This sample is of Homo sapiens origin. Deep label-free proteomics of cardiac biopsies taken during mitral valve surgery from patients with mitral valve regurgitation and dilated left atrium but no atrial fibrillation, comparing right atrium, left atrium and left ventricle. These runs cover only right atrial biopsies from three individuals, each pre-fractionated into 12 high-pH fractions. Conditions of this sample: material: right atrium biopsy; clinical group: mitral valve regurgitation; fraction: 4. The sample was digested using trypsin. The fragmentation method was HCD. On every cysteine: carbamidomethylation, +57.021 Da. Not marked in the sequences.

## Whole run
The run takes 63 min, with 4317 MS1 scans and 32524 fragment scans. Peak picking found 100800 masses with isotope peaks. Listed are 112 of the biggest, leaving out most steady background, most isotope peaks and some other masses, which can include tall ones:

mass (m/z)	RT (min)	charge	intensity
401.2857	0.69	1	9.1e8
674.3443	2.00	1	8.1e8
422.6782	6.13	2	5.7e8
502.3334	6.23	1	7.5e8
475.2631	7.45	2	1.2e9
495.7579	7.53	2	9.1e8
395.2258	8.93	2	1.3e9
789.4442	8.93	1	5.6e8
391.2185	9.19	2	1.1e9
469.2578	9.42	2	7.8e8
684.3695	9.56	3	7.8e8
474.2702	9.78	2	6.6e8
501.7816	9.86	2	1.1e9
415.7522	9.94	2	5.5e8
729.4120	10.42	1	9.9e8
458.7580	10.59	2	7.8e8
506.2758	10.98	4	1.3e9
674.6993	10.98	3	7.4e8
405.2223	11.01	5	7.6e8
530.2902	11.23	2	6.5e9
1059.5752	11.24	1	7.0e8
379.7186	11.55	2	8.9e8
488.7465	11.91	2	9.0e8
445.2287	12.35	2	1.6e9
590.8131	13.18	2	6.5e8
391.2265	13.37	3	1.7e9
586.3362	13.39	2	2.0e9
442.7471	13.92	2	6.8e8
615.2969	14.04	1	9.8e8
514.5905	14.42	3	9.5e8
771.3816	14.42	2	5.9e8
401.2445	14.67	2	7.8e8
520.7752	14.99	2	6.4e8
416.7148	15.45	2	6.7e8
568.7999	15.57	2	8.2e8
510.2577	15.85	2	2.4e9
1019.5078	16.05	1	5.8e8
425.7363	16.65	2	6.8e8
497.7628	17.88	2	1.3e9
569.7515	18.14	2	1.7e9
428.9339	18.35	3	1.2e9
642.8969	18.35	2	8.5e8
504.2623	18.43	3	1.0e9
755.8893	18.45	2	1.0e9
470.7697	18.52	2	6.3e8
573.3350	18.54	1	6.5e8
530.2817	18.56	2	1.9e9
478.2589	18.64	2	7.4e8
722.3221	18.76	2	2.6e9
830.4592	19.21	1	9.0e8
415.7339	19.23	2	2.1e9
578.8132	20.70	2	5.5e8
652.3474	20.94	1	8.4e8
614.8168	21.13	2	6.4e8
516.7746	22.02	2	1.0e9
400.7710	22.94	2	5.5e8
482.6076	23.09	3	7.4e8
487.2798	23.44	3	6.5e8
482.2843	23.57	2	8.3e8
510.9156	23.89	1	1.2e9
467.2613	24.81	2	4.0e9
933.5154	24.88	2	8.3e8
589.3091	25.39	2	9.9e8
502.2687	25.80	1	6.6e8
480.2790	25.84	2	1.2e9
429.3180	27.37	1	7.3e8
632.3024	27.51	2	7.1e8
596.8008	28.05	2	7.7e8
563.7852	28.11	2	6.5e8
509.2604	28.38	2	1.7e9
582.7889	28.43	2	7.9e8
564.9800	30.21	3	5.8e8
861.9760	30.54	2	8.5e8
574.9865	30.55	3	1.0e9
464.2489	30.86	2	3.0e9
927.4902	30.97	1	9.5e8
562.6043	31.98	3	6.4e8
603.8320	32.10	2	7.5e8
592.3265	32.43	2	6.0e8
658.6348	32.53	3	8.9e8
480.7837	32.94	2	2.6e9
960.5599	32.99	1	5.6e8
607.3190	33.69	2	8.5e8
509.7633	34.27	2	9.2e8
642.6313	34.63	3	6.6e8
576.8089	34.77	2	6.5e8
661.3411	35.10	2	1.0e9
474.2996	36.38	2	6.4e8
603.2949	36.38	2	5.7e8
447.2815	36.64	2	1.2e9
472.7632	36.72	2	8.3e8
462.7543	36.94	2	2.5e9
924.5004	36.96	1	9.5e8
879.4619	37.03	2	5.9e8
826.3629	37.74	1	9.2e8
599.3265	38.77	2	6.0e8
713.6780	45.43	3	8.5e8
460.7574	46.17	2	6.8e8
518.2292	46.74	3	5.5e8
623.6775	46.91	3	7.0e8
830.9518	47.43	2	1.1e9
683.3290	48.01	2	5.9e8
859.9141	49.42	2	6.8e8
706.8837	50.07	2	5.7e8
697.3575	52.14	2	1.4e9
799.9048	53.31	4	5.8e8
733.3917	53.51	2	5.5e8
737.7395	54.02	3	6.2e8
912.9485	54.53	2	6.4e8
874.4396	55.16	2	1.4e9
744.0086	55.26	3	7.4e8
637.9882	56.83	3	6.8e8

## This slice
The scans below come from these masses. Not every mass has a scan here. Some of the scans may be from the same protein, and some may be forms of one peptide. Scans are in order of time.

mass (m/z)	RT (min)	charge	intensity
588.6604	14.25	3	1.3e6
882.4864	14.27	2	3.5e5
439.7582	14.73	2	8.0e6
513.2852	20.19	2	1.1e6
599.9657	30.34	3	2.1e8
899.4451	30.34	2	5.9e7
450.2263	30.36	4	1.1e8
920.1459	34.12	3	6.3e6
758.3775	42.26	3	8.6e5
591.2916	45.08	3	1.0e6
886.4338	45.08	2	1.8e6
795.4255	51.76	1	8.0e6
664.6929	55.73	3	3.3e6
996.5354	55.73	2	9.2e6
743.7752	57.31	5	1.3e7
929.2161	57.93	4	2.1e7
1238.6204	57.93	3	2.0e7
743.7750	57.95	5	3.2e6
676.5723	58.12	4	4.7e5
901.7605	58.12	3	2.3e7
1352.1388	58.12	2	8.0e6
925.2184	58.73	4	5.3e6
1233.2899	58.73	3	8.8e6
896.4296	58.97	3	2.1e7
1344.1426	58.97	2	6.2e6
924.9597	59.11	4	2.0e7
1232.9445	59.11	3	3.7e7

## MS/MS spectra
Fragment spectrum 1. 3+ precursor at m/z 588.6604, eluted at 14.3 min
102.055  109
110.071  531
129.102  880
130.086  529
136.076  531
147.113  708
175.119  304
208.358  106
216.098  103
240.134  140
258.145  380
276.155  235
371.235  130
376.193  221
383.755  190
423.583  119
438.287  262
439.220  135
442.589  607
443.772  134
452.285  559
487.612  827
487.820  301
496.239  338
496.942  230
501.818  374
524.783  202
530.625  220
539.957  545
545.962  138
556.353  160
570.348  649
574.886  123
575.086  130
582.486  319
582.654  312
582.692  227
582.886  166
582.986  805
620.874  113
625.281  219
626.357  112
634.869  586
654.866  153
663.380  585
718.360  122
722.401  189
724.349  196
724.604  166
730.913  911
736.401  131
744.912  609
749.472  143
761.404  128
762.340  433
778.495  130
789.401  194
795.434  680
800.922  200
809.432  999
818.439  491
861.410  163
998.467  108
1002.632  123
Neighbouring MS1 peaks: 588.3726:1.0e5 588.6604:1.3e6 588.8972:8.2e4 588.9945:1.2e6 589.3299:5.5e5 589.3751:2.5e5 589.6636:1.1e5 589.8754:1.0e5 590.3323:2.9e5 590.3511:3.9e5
Matched peaks: imm E = 102.055, imm H = 110.071, y1-H2O = 129.102, y1-NH3 = 130.086, imm Y = 136.076, y1 = 147.113, y2-H2O = 258.145, y2 = 276.155, b6²⁺ = 383.755, y3 = 439.220, b7-NH3²⁺ = 443.772, b7²⁺ = 452.285, y4 = 496.239, b8²⁺ = 501.818, b9²⁺ = 570.348, p-H2O³⁺ = 582.654, p-NH3³⁺ = 582.986, y5 = 625.281, b10-NH3²⁺ = 626.357, b10²⁺ = 634.869, b11-NH3²⁺ = 654.866, b11²⁺ = 663.380, b12-NH3²⁺ = 736.401, b12²⁺ = 744.912, b6-NH3 = 749.472, y6 = 762.340, y13-H2O²⁺ = 795.434, b13-NH3²⁺ = 800.922, b13²⁺ = 809.432, y7 = 861.410, y8 = 998.467, b8 = 1002.632
Peptide candidates:
- RRVLLQHVHEGYEK: 99%

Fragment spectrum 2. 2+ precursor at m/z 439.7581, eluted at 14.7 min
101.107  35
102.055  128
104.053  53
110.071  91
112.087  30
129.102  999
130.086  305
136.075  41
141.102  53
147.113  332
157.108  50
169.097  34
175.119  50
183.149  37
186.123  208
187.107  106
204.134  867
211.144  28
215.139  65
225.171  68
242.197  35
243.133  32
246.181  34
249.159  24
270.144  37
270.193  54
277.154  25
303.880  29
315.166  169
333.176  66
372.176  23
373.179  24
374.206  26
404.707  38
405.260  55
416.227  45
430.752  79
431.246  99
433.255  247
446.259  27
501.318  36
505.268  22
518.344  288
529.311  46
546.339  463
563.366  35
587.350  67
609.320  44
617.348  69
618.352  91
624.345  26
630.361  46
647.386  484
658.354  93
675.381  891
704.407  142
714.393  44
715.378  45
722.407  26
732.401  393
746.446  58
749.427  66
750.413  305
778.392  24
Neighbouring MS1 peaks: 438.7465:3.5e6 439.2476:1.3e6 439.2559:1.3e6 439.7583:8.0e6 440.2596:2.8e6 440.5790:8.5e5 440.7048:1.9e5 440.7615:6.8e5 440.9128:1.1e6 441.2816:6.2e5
Matched peaks: imm K = 101.107, imm E = 102.055, imm R-NH3 = 112.087, y1-H2O = 129.102, y1-NH3 = 130.086, imm Y = 136.075, y1 = 147.113, y2-H2O = 186.123, y2-NH3 = 187.107, y2 = 204.134, int(LE-CO) = 215.139, a2 = 242.197, int(LE) = 243.133, int(IY-CO) = 249.159, b2 = 270.193, int(IY) = 277.154, y3-H2O = 315.166, y3 = 333.176, a3 = 405.260, b3-NH3 = 416.227, p-H2O²⁺ = 430.752, p-NH3²⁺ = 431.246, b3 = 433.255, y4 = 446.259, a4 = 518.344, b4-NH3 = 529.311, b4 = 546.339, y5 = 609.320, a5 = 647.386, b5-NH3 = 658.354, b5 = 675.381, a6 = 704.407, b6-H2O = 714.393, b6-NH3 = 715.378, y6 = 722.407, b6 = 732.401
Peptide candidates:
- RIYLEGK: 99%

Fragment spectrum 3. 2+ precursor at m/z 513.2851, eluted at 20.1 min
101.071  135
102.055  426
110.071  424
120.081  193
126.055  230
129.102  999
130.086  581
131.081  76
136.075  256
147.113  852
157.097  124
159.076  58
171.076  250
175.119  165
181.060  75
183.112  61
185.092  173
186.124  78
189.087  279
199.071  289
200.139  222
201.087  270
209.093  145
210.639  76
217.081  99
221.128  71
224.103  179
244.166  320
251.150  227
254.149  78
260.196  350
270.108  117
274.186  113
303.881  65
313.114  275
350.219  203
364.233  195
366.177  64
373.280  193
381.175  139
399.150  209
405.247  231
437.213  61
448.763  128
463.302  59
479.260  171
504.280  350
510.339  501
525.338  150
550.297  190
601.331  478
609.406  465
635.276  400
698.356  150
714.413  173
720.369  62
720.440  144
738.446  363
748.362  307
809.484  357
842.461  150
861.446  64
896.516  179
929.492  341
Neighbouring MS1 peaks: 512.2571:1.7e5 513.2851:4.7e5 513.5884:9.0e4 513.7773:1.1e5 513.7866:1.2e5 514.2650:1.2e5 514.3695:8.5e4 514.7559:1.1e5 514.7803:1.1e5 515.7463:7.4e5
Matched peaks: a1 = 102.055, imm H = 110.071, y1-H2O = 129.102, y1-NH3 = 130.086, int(SA-CO) = 131.081, y1 = 147.113, int(SA) = 159.076, a2 = 189.087, b2-H2O = 199.071, int(AE) = 201.087, b2 = 217.081, int(HL) = 251.150, y2 = 260.196, b3-H2O = 270.108, int(VHL) = 350.219, int(HLI) = 364.233, int(EVH) = 366.177, y3 = 373.280, b4-H2O = 399.150, y7²⁺ = 405.247, int(AEVH) = 437.213, y8²⁺ = 448.763, int(VHLI) = 463.302, int(EVHL) = 479.260, p-H2O²⁺ = 504.280, y4 = 510.339, y5 = 609.406, b6-H2O = 635.276, y6-H2O = 720.440, y6 = 738.446, b7-H2O = 748.362, y7 = 809.484, b8-H2O = 861.446, y8 = 896.516
Peptide candidates:
- ESAEVHLIK: 99%

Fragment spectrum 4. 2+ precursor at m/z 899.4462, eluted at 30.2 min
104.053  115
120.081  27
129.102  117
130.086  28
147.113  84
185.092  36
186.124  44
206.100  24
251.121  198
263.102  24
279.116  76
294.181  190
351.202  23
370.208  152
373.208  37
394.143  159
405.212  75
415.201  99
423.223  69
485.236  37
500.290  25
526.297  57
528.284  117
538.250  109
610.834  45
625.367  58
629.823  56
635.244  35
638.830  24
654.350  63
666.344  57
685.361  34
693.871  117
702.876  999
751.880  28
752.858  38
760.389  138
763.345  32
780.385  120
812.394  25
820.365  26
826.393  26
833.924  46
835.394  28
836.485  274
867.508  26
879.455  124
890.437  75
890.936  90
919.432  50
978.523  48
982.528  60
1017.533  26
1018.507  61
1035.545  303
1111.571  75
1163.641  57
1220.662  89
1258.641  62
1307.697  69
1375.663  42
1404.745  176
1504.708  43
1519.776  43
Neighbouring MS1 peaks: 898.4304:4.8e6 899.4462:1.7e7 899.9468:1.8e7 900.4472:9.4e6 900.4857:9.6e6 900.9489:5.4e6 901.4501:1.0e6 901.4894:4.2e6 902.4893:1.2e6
Matched peaks: imm M = 104.053, imm F = 120.081, y1-H2O = 129.102, y1-NH3 = 130.086, y1 = 147.113, int(PS) = 185.092, int(GK) = 186.124, a2 = 251.121, int(FD) = 263.102, b2 = 279.116, y2 = 294.181, int(PSGK) = 370.208, b3 = 394.143, y3-H2O = 405.212, y3 = 423.223, int(PSGKGV) = 526.297, y4 = 538.250, y11²⁺ = 610.834, b6 = 635.244, y12²⁺ = 654.350, y5 = 666.344, y13-H2O²⁺ = 693.871, y13²⁺ = 702.876, y14-NH3²⁺ = 751.880, b14²⁺ = 752.858, y14²⁺ = 760.389, b7 = 763.345, y6 = 780.385, b8 = 820.365, b15²⁺ = 826.393, y15²⁺ = 833.924, y7 = 879.455, p-H2O²⁺ = 890.437, p-NH3²⁺ = 890.936, b9 = 919.432, y8 = 978.523, y9-H2O = 1017.533, b10 = 1018.507, y9 = 1035.545, y10 = 1163.641, y11 = 1220.662, y12 = 1307.697, b13 = 1375.663, y13 = 1404.745, b14 = 1504.708, y14 = 1519.776
Peptide candidates:
- MFDPSGKGVVNKDEFK: 99%

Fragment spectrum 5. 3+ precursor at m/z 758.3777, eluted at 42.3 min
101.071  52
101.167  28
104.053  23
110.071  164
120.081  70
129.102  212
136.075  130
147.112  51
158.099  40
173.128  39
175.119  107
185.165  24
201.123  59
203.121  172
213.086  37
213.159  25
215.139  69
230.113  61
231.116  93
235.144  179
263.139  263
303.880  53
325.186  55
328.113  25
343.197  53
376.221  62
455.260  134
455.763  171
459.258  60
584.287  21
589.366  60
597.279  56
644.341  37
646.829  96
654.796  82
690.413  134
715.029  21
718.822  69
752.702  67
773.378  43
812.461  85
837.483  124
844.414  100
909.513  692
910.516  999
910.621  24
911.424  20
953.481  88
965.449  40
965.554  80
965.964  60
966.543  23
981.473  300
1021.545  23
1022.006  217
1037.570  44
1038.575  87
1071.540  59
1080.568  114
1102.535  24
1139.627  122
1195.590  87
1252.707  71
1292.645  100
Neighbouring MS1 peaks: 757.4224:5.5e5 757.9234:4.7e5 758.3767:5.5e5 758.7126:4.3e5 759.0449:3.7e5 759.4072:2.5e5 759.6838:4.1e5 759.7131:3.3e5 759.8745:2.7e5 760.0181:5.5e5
Matched peaks: imm Q = 101.071, imm M = 104.053, imm H = 110.071, imm F = 120.081, y1 = 175.119, a2 = 203.121, b2 = 231.116, int(PDD) = 328.113, y5 = 589.366, b10²⁺ = 597.279, y11²⁺ = 646.829, b11²⁺ = 654.796, y6 = 690.413, b12²⁺ = 718.822, p-NH3³⁺ = 752.702, y7 = 837.483, b7 = 844.414, a8 = 953.481, b8 = 981.473, y17²⁺ = 1022.006, y18²⁺ = 1071.540, y9 = 1080.568, y10 = 1195.590, y11 = 1292.645
Peptide candidates:
- MVLSRPCHPDDQFTTSILR: 99%

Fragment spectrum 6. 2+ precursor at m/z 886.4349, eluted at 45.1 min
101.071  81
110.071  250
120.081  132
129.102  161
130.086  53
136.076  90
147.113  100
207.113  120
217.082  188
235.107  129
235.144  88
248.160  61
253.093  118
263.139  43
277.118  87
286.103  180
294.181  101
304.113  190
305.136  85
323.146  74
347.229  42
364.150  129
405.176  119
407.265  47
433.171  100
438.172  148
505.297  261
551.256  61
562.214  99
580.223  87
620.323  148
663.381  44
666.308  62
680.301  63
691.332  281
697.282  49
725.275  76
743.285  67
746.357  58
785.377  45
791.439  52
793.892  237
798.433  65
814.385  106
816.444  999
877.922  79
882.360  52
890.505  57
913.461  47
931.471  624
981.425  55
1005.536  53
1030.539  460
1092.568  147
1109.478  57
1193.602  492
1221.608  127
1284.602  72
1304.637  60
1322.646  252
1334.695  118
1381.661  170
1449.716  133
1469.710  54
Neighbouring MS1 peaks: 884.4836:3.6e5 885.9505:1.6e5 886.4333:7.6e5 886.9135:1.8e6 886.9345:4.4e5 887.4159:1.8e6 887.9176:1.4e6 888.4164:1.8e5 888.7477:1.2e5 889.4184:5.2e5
Matched peaks: imm Q = 101.071, imm H = 110.071, imm F = 120.081, y1-H2O = 129.102, y1-NH3 = 130.086, y1 = 147.113, y2 = 294.181, b3-H2O = 305.136, b3 = 323.146, y3 = 407.265, b8-NH3²⁺ = 433.171, b4 = 438.172, b5 = 551.256, y5 = 663.381, b6 = 680.301, y13-NH3²⁺ = 785.377, y6 = 791.439, y13²⁺ = 793.892, p-NH3²⁺ = 877.922, b8 = 882.360, y7 = 890.505, b9 = 981.425, y8 = 1005.536, y9 = 1092.568, b10 = 1109.478, y10 = 1221.608, y11 = 1334.695, y12 = 1449.716
Peptide candidates:
- GQHDLESDVQQQLFK: 99%
Likely also present: TDSFEYVDPVDGTVTK, charge 2, m/z 886.91; its peaks: b2 = 217.082, y2 = 248.160, b3 = 304.113, y3 = 347.229, y5 = 505.297, b5 = 580.223, y6 = 620.323, b6 = 743.285, y8 = 816.444, y9 = 931.471, y10 = 1030.539, y11 = 1193.602, y12 = 1322.646, y13 = 1469.710

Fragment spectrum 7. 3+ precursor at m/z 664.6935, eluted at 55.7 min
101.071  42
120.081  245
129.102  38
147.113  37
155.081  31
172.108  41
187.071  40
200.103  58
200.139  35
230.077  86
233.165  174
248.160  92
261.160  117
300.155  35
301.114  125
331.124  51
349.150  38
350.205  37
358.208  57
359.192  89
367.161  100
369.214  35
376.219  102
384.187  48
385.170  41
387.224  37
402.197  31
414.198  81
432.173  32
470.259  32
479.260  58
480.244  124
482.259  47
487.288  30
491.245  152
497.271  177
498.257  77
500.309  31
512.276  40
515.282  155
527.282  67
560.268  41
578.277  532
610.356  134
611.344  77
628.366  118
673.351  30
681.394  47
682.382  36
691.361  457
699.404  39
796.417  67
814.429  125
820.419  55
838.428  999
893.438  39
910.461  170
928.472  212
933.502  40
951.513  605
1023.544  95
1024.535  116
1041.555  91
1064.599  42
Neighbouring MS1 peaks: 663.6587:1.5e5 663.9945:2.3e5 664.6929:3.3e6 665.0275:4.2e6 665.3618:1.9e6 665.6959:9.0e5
Matched peaks: a1 = 101.071, imm F = 120.081, y1-H2O = 129.102, y1 = 147.113, a2 = 172.108, int(AD) = 187.071, b2 = 200.103, int(DN) = 230.077, int(IF-CO) = 233.165, y2 = 248.160, int(IF) = 261.160, int(IAD) = 300.155, int(ADN) = 301.114, int(SDQ) = 331.124, y3-H2O = 358.208, y3-NH3 = 359.192, y3 = 376.219, b4-H2O = 384.187, b4-NH3 = 385.170, int(ATTI) = 387.224, b4 = 402.197, int(IADN) = 414.198, int(SDQT) = 432.173, a5 = 487.288, y4 = 491.245, b5-H2O = 497.271, b5-NH3 = 498.257, b5 = 515.282, y5-H2O = 560.268, y5 = 578.277, b6-H2O = 610.356, b6-NH3 = 611.344, b6 = 628.366, y6-H2O = 673.351, b7-H2O = 681.394, b7-NH3 = 682.382, y6 = 691.361, b7 = 699.404, b8-H2O = 796.417, b8 = 814.429, y7-H2O = 820.419, y7 = 838.428, b9-H2O = 910.461, b9 = 928.472, y8-H2O = 933.502, y8 = 951.513, b10-H2O = 1023.544, b10-NH3 = 1024.535, b10 = 1041.555, y9 = 1064.599
Peptide candidates:
- QATTIIADNIIFLSDQTK: 99%

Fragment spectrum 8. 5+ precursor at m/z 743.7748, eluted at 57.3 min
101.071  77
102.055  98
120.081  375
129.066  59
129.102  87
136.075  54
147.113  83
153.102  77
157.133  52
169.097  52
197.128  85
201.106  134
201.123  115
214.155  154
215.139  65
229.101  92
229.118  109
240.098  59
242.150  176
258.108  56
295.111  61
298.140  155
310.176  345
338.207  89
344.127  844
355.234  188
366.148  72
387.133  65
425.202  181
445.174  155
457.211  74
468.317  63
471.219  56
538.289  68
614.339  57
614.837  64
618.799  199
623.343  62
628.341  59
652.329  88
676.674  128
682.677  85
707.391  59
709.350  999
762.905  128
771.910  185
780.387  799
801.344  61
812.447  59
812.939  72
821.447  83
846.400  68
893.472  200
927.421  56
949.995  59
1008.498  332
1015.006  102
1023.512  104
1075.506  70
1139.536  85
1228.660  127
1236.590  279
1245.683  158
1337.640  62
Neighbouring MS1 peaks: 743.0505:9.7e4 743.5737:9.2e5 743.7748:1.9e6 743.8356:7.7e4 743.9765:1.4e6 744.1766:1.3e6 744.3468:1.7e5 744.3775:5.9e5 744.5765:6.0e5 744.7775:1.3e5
Matched peaks: a1 = 101.071, imm E = 102.055, imm F = 120.081, int(AG) = 129.066, y1-H2O = 129.102, imm Y = 136.075, y1 = 147.113, int(PA) = 169.097, int(LT-H2O) = 197.128, int(PM-CO) = 201.106, int(EV-CO) = 201.123, a2 = 214.155, int(LT) = 215.139, int(PM) = 229.101, int(EV) = 229.118, int(EQ-H2O) = 240.098, b2 = 242.150, int(EQ) = 258.108, int(M[Oxidation]F) = 295.111, int(PAE) = 298.140, y2 = 310.176, b3-NH3 = 338.207, int(PMD) = 344.127, b3 = 355.234, int(M[Oxidation]FA) = 366.148, y3 = 425.202, int(TPMD) = 445.174, int(PMDL) = 457.211, b4 = 468.317, y4 = 538.289, b11-H2O²⁺ = 614.339, b11-NH3²⁺ = 614.837, y11²⁺ = 618.799, b11²⁺ = 623.343, y5 = 652.329, b13²⁺ = 707.391, y6 = 709.350, b14-H2O²⁺ = 762.905, b14²⁺ = 771.910, y7 = 780.387, b15-H2O²⁺ = 812.447, b15-NH3²⁺ = 812.939, b15²⁺ = 821.447, y8 = 893.472, b17²⁺ = 949.995, y9 = 1008.498, b18-NH3²⁺ = 1015.006, b18²⁺ = 1023.512, y10 = 1139.536, b11-NH3 = 1228.660, y11 = 1236.590, b11 = 1245.683, y12 = 1337.640
Peptide candidates:
- QLLLTQADKFSPAEVEQM[Oxidation]FALTPMDLAGNIDYK at M+1: 99%

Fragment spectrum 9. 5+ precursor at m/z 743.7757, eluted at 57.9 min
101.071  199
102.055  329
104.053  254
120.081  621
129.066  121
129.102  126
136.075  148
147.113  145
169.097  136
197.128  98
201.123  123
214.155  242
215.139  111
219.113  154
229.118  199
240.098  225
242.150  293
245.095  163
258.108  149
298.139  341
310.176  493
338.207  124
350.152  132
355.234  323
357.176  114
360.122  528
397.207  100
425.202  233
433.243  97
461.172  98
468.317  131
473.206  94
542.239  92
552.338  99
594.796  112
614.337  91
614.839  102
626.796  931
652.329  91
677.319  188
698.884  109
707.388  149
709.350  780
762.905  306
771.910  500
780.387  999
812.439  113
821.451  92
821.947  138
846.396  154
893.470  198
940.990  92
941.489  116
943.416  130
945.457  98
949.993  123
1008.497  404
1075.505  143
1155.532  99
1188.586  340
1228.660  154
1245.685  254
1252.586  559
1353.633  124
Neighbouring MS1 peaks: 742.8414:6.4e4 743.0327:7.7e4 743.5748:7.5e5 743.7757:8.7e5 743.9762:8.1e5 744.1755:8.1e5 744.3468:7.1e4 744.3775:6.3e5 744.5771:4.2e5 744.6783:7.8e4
Matched peaks: a1 = 101.071, imm E = 102.055, imm M = 104.053, imm F = 120.081, int(AG) = 129.066, y1-H2O = 129.102, imm Y = 136.075, y1 = 147.113, int(PA) = 169.097, int(LT-H2O) = 197.128, int(EV-CO) = 201.123, a2 = 214.155, int(LT) = 215.139, int(FA) = 219.113, int(EV) = 229.118, int(EQ-H2O) = 240.098, b2 = 242.150, int(PM[Oxidation]) = 245.095, int(EQ) = 258.108, int(PAE) = 298.139, y2 = 310.176, b3-NH3 = 338.207, int(MFA) = 350.152, b3 = 355.234, int(VEQ) = 357.176, int(PM[Oxidation]D) = 360.122, int(PAEV) = 397.207, y3 = 425.202, int(FALT) = 433.243, int(TPM[Oxidation]D) = 461.172, b4 = 468.317, int(PM[Oxidation]DL) = 473.206, b5-NH3 = 552.338, y11-CH4SO²⁺ = 594.796, b11-H2O²⁺ = 614.337, b11-H2O²⁺ 13C = 614.839, y11²⁺ = 626.796, y5 = 652.329, y12²⁺ = 677.319, b13²⁺ = 707.388, y6 = 709.350, b14-H2O²⁺ = 762.905, b14²⁺ = 771.910, y7 = 780.387, b15-H2O²⁺ = 812.439, b15²⁺ = 821.451, b15²⁺ 13C = 821.947, y8 = 893.470, b17-H2O²⁺ = 940.990, b17-NH3²⁺ = 941.489, b17²⁺ = 949.993, y9 = 1008.497, y10 = 1155.532, y11-CH4SO = 1188.586, b11-NH3 = 1228.660, b11 = 1245.685, y11 = 1252.586, y12 = 1353.633
Peptide candidates:
- QLLLTQADKFSPAEVEQMFALTPM[Oxidation]DLAGNIDYK at M+1: 98%

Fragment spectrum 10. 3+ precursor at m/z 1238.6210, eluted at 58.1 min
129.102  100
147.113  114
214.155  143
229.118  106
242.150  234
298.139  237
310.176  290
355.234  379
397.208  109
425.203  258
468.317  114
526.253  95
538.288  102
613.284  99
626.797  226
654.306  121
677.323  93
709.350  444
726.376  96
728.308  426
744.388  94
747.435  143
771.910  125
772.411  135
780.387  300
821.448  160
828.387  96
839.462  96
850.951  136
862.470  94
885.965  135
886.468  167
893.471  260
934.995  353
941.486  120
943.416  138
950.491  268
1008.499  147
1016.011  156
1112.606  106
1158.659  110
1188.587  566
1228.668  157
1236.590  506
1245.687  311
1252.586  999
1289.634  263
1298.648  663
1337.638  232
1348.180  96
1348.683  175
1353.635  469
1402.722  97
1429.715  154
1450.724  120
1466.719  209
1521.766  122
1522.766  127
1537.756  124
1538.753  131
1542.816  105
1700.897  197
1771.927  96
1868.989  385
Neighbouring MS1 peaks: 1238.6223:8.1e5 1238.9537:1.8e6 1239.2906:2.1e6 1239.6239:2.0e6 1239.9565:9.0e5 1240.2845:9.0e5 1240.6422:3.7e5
Matched peaks: y1-H2O = 129.102, y1 = 147.113, a2 = 214.155, int(EV) = 229.118, b2 = 242.150, int(PAE) = 298.139, y2 = 310.176, b3 = 355.234, int(PAEV) = 397.208, y3 = 425.203, b4 = 468.317, int(PAEVE) = 526.253, y4 = 538.288, y11²⁺ = 626.797, int(PAEVEQ) = 654.306, y12²⁺ = 677.323, y6 = 709.350, b14²⁺ = 771.910, b14²⁺ 13C = 772.411, y7 = 780.387, b15²⁺ = 821.448, b16²⁺ = 885.965, b16²⁺ 13C = 886.468, y8 = 893.471, b17-NH3²⁺ = 941.486, y9 = 1008.499, b10 = 1158.659, y11-CH4SO = 1188.587, b11 = 1245.687, y11 = 1252.586, y12-CH4SO = 1289.634, y12 = 1353.635, y13-CH4SO = 1402.722, y13 = 1466.719, b28-H2O²⁺ = 1522.766, y14 = 1537.756, y14 13C = 1538.753, b14 = 1542.816
Peptide candidates:
- QLLLTQADKFSPAEVEQMFALTPM[Oxidation]DLAGNIDYK: 98%

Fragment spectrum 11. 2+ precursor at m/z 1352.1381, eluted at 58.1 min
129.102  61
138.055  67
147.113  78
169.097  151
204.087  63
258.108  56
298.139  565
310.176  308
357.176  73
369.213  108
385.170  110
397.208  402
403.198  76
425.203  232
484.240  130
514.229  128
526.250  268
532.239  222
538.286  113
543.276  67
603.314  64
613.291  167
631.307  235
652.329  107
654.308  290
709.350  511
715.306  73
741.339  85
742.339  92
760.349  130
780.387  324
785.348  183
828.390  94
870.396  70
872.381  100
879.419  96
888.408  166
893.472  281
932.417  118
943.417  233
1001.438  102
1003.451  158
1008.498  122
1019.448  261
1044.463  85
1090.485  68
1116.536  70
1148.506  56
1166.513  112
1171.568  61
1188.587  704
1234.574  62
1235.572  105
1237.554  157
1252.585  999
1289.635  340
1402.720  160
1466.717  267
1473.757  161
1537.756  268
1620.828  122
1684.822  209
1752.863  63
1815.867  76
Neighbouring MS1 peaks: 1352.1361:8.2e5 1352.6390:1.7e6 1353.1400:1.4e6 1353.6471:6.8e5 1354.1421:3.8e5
Compared with scan 10, this peptide measures about 1010.58 Da lighter. Recurring here: scan 10's y4, y6, y7, y8, y9, y11, y13 and y14. Shifted by that mass: scan 10's b14 to 532.239 (b5 here).
Matched peaks: y1-H2O = 129.102, y1 = 147.113, int(PA) = 169.097, int(EQ) = 258.108, int(PAE) = 298.139, y2 = 310.176, int(VEQ) = 357.176, int(SPAE) = 385.170, int(PAEV) = 397.208, b4 = 403.198, y3 = 425.203, b5-H2O = 514.229, int(PAEVE) = 526.250, b5 = 532.239, y4 = 538.286, a6 = 603.314, b6-H2O = 613.291, b6 = 631.307, y5 = 652.329, int(PAEVEQ) = 654.308, y6 = 709.350, b7-H2O = 742.339, b7 = 760.349, y7 = 780.387, b8-H2O = 870.396, b8 = 888.408, y8 = 893.472, b9-H2O = 1001.438, y9 = 1008.498, b9 = 1019.448, b10-H2O = 1148.506, b10 = 1166.513, y11-CH4SO = 1188.587, y11-H2O = 1234.574, b11 = 1237.554, y11 = 1252.585, y12-CH4SO = 1289.635, y13-CH4SO = 1402.720, y13 = 1466.717, y14-CH4SO = 1473.757, y14 = 1537.756, y15-CH4SO = 1620.828, y15 = 1684.822, y16 = 1815.867
Peptide candidates:
- FSPAEVEQMFALTPM[Oxidation]DLAGNIDYK: 99%

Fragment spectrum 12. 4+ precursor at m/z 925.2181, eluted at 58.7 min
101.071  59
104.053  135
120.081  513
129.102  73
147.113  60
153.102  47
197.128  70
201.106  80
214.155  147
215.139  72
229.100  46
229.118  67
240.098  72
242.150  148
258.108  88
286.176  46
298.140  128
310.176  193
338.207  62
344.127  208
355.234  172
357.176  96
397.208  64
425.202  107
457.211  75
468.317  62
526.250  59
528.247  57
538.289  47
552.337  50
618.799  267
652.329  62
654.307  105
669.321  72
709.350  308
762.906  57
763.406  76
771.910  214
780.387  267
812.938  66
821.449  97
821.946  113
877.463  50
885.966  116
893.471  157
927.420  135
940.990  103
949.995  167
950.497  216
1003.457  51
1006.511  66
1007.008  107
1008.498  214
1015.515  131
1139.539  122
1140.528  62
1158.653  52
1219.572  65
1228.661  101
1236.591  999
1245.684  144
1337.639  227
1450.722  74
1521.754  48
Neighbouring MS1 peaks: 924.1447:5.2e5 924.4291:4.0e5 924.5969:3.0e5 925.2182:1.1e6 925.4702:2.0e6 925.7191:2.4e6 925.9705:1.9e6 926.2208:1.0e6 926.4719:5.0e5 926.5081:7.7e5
Against scan 10, the neutral mass is about 16.00 Da lighter. Recurring here: scan 10's y1, y2, y3, y4, y6, y7, y8 and y9. Shifted by that mass, divided by the ion's charge: scan 10's y11 to 1236.591, y11²⁺ to 618.799, y12 to 1337.639, y12²⁺ to 669.321, y13 to 1450.722.
Matched peaks: a1 = 101.071, imm M = 104.053, imm F = 120.081, y1-H2O = 129.102, y1 = 147.113, int(LT-H2O) = 197.128, int(PM-CO) = 201.106, a2 = 214.155, int(LT) = 215.139, int(PM) = 229.100, int(EV) = 229.118, int(EQ-H2O) = 240.098, b2 = 242.150, int(EQ) = 258.108, int(ALT) = 286.176, int(PAE) = 298.140, y2 = 310.176, b3-NH3 = 338.207, int(PMD) = 344.127, b3 = 355.234, int(VEQ) = 357.176, int(PAEV) = 397.208, y3 = 425.202, int(PMDL) = 457.211, b4 = 468.317, int(PAEVE) = 526.250, int(PMDLA) = 528.247, y4 = 538.289, b5-NH3 = 552.337, y11²⁺ = 618.799, y5 = 652.329, int(PAEVEQ) = 654.307, y12²⁺ = 669.321, y6 = 709.350, b14-H2O²⁺ = 762.906, b14-H2O²⁺ 13C = 763.406, b14²⁺ = 771.910, y7 = 780.387, b15-NH3²⁺ = 812.938, b15²⁺ = 821.449, b15²⁺ 13C = 821.946, b16²⁺ = 885.966, y8 = 893.471, b17-H2O²⁺ = 940.990, b17²⁺ = 949.995, b17²⁺ 13C = 950.497, b18-H2O²⁺ = 1006.511, b18-NH3²⁺ = 1007.008, y9 = 1008.498, b18²⁺ = 1015.515, y10 = 1139.539, b10 = 1158.653, y11-NH3 = 1219.572, b11-NH3 = 1228.661, y11 = 1236.591, b11 = 1245.684, y12 = 1337.639, y13 = 1450.722, y14 = 1521.754
Peptide candidates:
- QLLLTQADKFSPAEVEQMFALTPMDLAGNIDYK: 99%

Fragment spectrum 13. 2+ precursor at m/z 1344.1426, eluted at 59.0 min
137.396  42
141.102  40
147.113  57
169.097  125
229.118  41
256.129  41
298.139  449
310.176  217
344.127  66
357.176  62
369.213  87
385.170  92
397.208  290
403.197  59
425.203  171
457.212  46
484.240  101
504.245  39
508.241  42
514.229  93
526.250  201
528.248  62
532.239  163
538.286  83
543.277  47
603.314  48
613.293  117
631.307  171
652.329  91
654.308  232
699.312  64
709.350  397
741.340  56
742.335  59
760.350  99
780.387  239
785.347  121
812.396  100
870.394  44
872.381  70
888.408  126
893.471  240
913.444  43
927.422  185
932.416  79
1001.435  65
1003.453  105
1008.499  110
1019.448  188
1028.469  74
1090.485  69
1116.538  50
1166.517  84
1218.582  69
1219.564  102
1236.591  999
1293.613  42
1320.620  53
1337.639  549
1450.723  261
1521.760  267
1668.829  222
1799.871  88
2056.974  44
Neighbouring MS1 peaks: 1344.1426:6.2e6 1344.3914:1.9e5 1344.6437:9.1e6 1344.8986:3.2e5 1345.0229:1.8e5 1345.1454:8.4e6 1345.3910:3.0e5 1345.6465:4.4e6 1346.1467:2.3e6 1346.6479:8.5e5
Relative to scan 11, this peptide measures about 15.99 Da lighter. Recurring here: scan 11's y2, y3, y4, y5, y6, y7, y8 and y9. Shifted by that mass: scan 11's y11 to 1236.591, y13 to 1450.723, y14 to 1521.760, y15 to 1668.829, y16 to 1799.871.
Matched peaks: int(PA-CO) = 141.102, y1 = 147.113, int(PA) = 169.097, int(EV) = 229.118, int(SPA) = 256.129, int(PAE) = 298.139, y2 = 310.176, int(PMD) = 344.127, int(VEQ) = 357.176, int(SPAE) = 385.170, int(PAEV) = 397.208, b4 = 403.197, y3 = 425.203, int(PMDL) = 457.212, a5 = 504.245, b5-H2O = 514.229, int(PAEVE) = 526.250, int(PMDLA) = 528.248, b5 = 532.239, y4 = 538.286, a6 = 603.314, b6-H2O = 613.293, b6 = 631.307, y5 = 652.329, int(PAEVEQ) = 654.308, y6 = 709.350, b7-H2O = 742.335, b7 = 760.350, y7 = 780.387, b8-H2O = 870.394, b8 = 888.408, y8 = 893.471, b9-H2O = 1001.435, y9 = 1008.499, b9 = 1019.448, b10 = 1166.517, y11-H2O = 1218.582, y11 = 1236.591, y12-NH3 = 1320.620, y12 = 1337.639, y13 = 1450.723, y14 = 1521.760, y15 = 1668.829, y16 = 1799.871, y18 = 2056.974
Peptide candidates:
- FSPAEVEQMFALTPMDLAGNIDYK: 99%

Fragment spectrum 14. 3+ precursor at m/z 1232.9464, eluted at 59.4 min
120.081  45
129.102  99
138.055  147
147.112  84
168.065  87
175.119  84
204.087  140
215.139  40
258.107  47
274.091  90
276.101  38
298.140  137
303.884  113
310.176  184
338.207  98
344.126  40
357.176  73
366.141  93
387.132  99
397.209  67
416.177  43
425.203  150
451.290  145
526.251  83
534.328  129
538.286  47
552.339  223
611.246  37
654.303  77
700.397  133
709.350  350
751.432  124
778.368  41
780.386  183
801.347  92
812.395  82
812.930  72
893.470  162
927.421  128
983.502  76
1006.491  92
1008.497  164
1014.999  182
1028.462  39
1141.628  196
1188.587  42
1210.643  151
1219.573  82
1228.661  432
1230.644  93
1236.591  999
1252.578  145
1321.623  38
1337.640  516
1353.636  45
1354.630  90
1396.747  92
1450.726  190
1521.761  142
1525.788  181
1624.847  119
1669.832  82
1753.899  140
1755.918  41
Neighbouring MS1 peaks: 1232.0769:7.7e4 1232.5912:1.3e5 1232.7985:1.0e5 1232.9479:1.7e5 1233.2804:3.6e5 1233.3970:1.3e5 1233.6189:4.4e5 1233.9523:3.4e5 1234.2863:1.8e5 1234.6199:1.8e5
Relative to scan 10, the neutral mass is about 17.02 Da lighter. The peaks in common include that scan's y1, y2, y3, y4, y6, y7, y8 and y9. Moved by the same mass: scan 10's b3 to 338.207, b4 to 451.290, b10 to 1141.628, b11 to 1228.661, b14 to 1525.788.
Matched peaks: imm F = 120.081, y1-H2O = 129.102, y1 = 147.112, int(LT) = 215.139, int(EQ) = 258.107, int(QM[Oxidation]) = 276.101, int(PAE) = 298.140, y2 = 310.176, b3 = 338.207, int(PMD) = 344.126, int(VEQ) = 357.176, int(PAEV) = 397.209, int(TQAD) = 416.177, y3 = 425.203, b4 = 451.290, int(PAEVE) = 526.251, b5-H2O = 534.328, y4 = 538.286, b5 = 552.339, y6 = 709.350, b7 = 751.432, y7 = 780.386, b15²⁺ = 812.930, y8 = 893.470, b18-NH3²⁺ = 1006.491, y9 = 1008.497, b18²⁺ = 1014.999, b10 = 1141.628, b11-H2O = 1210.643, y11-NH3 = 1219.573, b11 = 1228.661, y11 = 1236.591, y12 = 1337.640, b13 = 1396.747, y13 = 1450.726, y14 = 1521.761, b14 = 1525.788, b15 = 1624.847, b16 = 1753.899
Peptide candidates:
- [Gln->pyro-Glu]-QLLLTQADKFSPAEVEQM[Oxidation]FALTPMDLAGNIDYK: 99%

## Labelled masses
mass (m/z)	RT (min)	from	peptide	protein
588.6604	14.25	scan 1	RRVLLQHVHEGYEK	ARIH1
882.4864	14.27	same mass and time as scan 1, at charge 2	RRVLLQHVHEGYEK	ARIH1
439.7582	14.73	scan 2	RIYLEGK	SSBP1
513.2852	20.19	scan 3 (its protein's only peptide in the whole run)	ESAEVHLIK	CCDC92 (rests on one peptide)
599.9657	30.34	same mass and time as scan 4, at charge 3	MFDPSGKGVVNKDEFK	MYL7
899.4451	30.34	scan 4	MFDPSGKGVVNKDEFK	MYL7
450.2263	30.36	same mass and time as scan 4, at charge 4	MFDPSGKGVVNKDEFK	MYL7
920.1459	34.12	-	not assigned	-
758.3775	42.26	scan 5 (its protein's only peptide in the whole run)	MVLSRPCHPDDQFTTSILR	INTS3 (rests on one peptide)
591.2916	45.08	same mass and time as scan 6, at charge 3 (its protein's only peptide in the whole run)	GQHDLESDVQQQLFK	USP24 (rests on one peptide)
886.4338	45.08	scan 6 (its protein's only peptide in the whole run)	GQHDLESDVQQQLFK	USP24 (rests on one peptide)
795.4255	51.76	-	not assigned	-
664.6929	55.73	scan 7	QATTIIADNIIFLSDQTK	SSBP1
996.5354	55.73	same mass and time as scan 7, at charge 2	QATTIIADNIIFLSDQTK	SSBP1
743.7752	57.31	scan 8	QLLLTQADKFSPAEVEQM[Oxidation]FALTPMDLAGNIDYK at M+1	MYL7
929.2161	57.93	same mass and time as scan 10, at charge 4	QLLLTQADKFSPAEVEQMFALTPM[Oxidation]DLAGNIDYK	MYL7
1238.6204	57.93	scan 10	QLLLTQADKFSPAEVEQMFALTPM[Oxidation]DLAGNIDYK	MYL7
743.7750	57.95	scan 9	QLLLTQADKFSPAEVEQMFALTPM[Oxidation]DLAGNIDYK at M+1	MYL7
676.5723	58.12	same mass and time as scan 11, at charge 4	FSPAEVEQMFALTPM[Oxidation]DLAGNIDYK	MYL7
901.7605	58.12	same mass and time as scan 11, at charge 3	FSPAEVEQMFALTPM[Oxidation]DLAGNIDYK	MYL7
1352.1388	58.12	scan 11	FSPAEVEQMFALTPM[Oxidation]DLAGNIDYK	MYL7
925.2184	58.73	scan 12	QLLLTQADKFSPAEVEQMFALTPMDLAGNIDYK	MYL7
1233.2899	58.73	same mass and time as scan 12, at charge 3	QLLLTQADKFSPAEVEQMFALTPMDLAGNIDYK	MYL7
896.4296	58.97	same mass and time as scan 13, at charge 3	FSPAEVEQMFALTPMDLAGNIDYK	MYL7
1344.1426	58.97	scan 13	FSPAEVEQMFALTPMDLAGNIDYK	MYL7
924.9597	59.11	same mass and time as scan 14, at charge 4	[Gln->pyro-Glu]-QLLLTQADKFSPAEVEQM[Oxidation]FALTPMDLAGNIDYK	MYL7
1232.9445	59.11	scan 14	[Gln->pyro-Glu]-QLLLTQADKFSPAEVEQM[Oxidation]FALTPMDLAGNIDYK	MYL7

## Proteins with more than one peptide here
- Scans 2 and 7: 2 peptides of Single-stranded DNA-binding protein, mitochondrial (SSBP1, Q04837). These scans cover residues 107-113 and 128-145 of its 148 residues.
- Scans 4, 8, 9, 10, 11, 12, 13 and 14: 3 peptides of Myosin regulatory light chain 2, atrial isoform (MYL7, Q01449). These scans cover residues 113-161 of its 175 residues.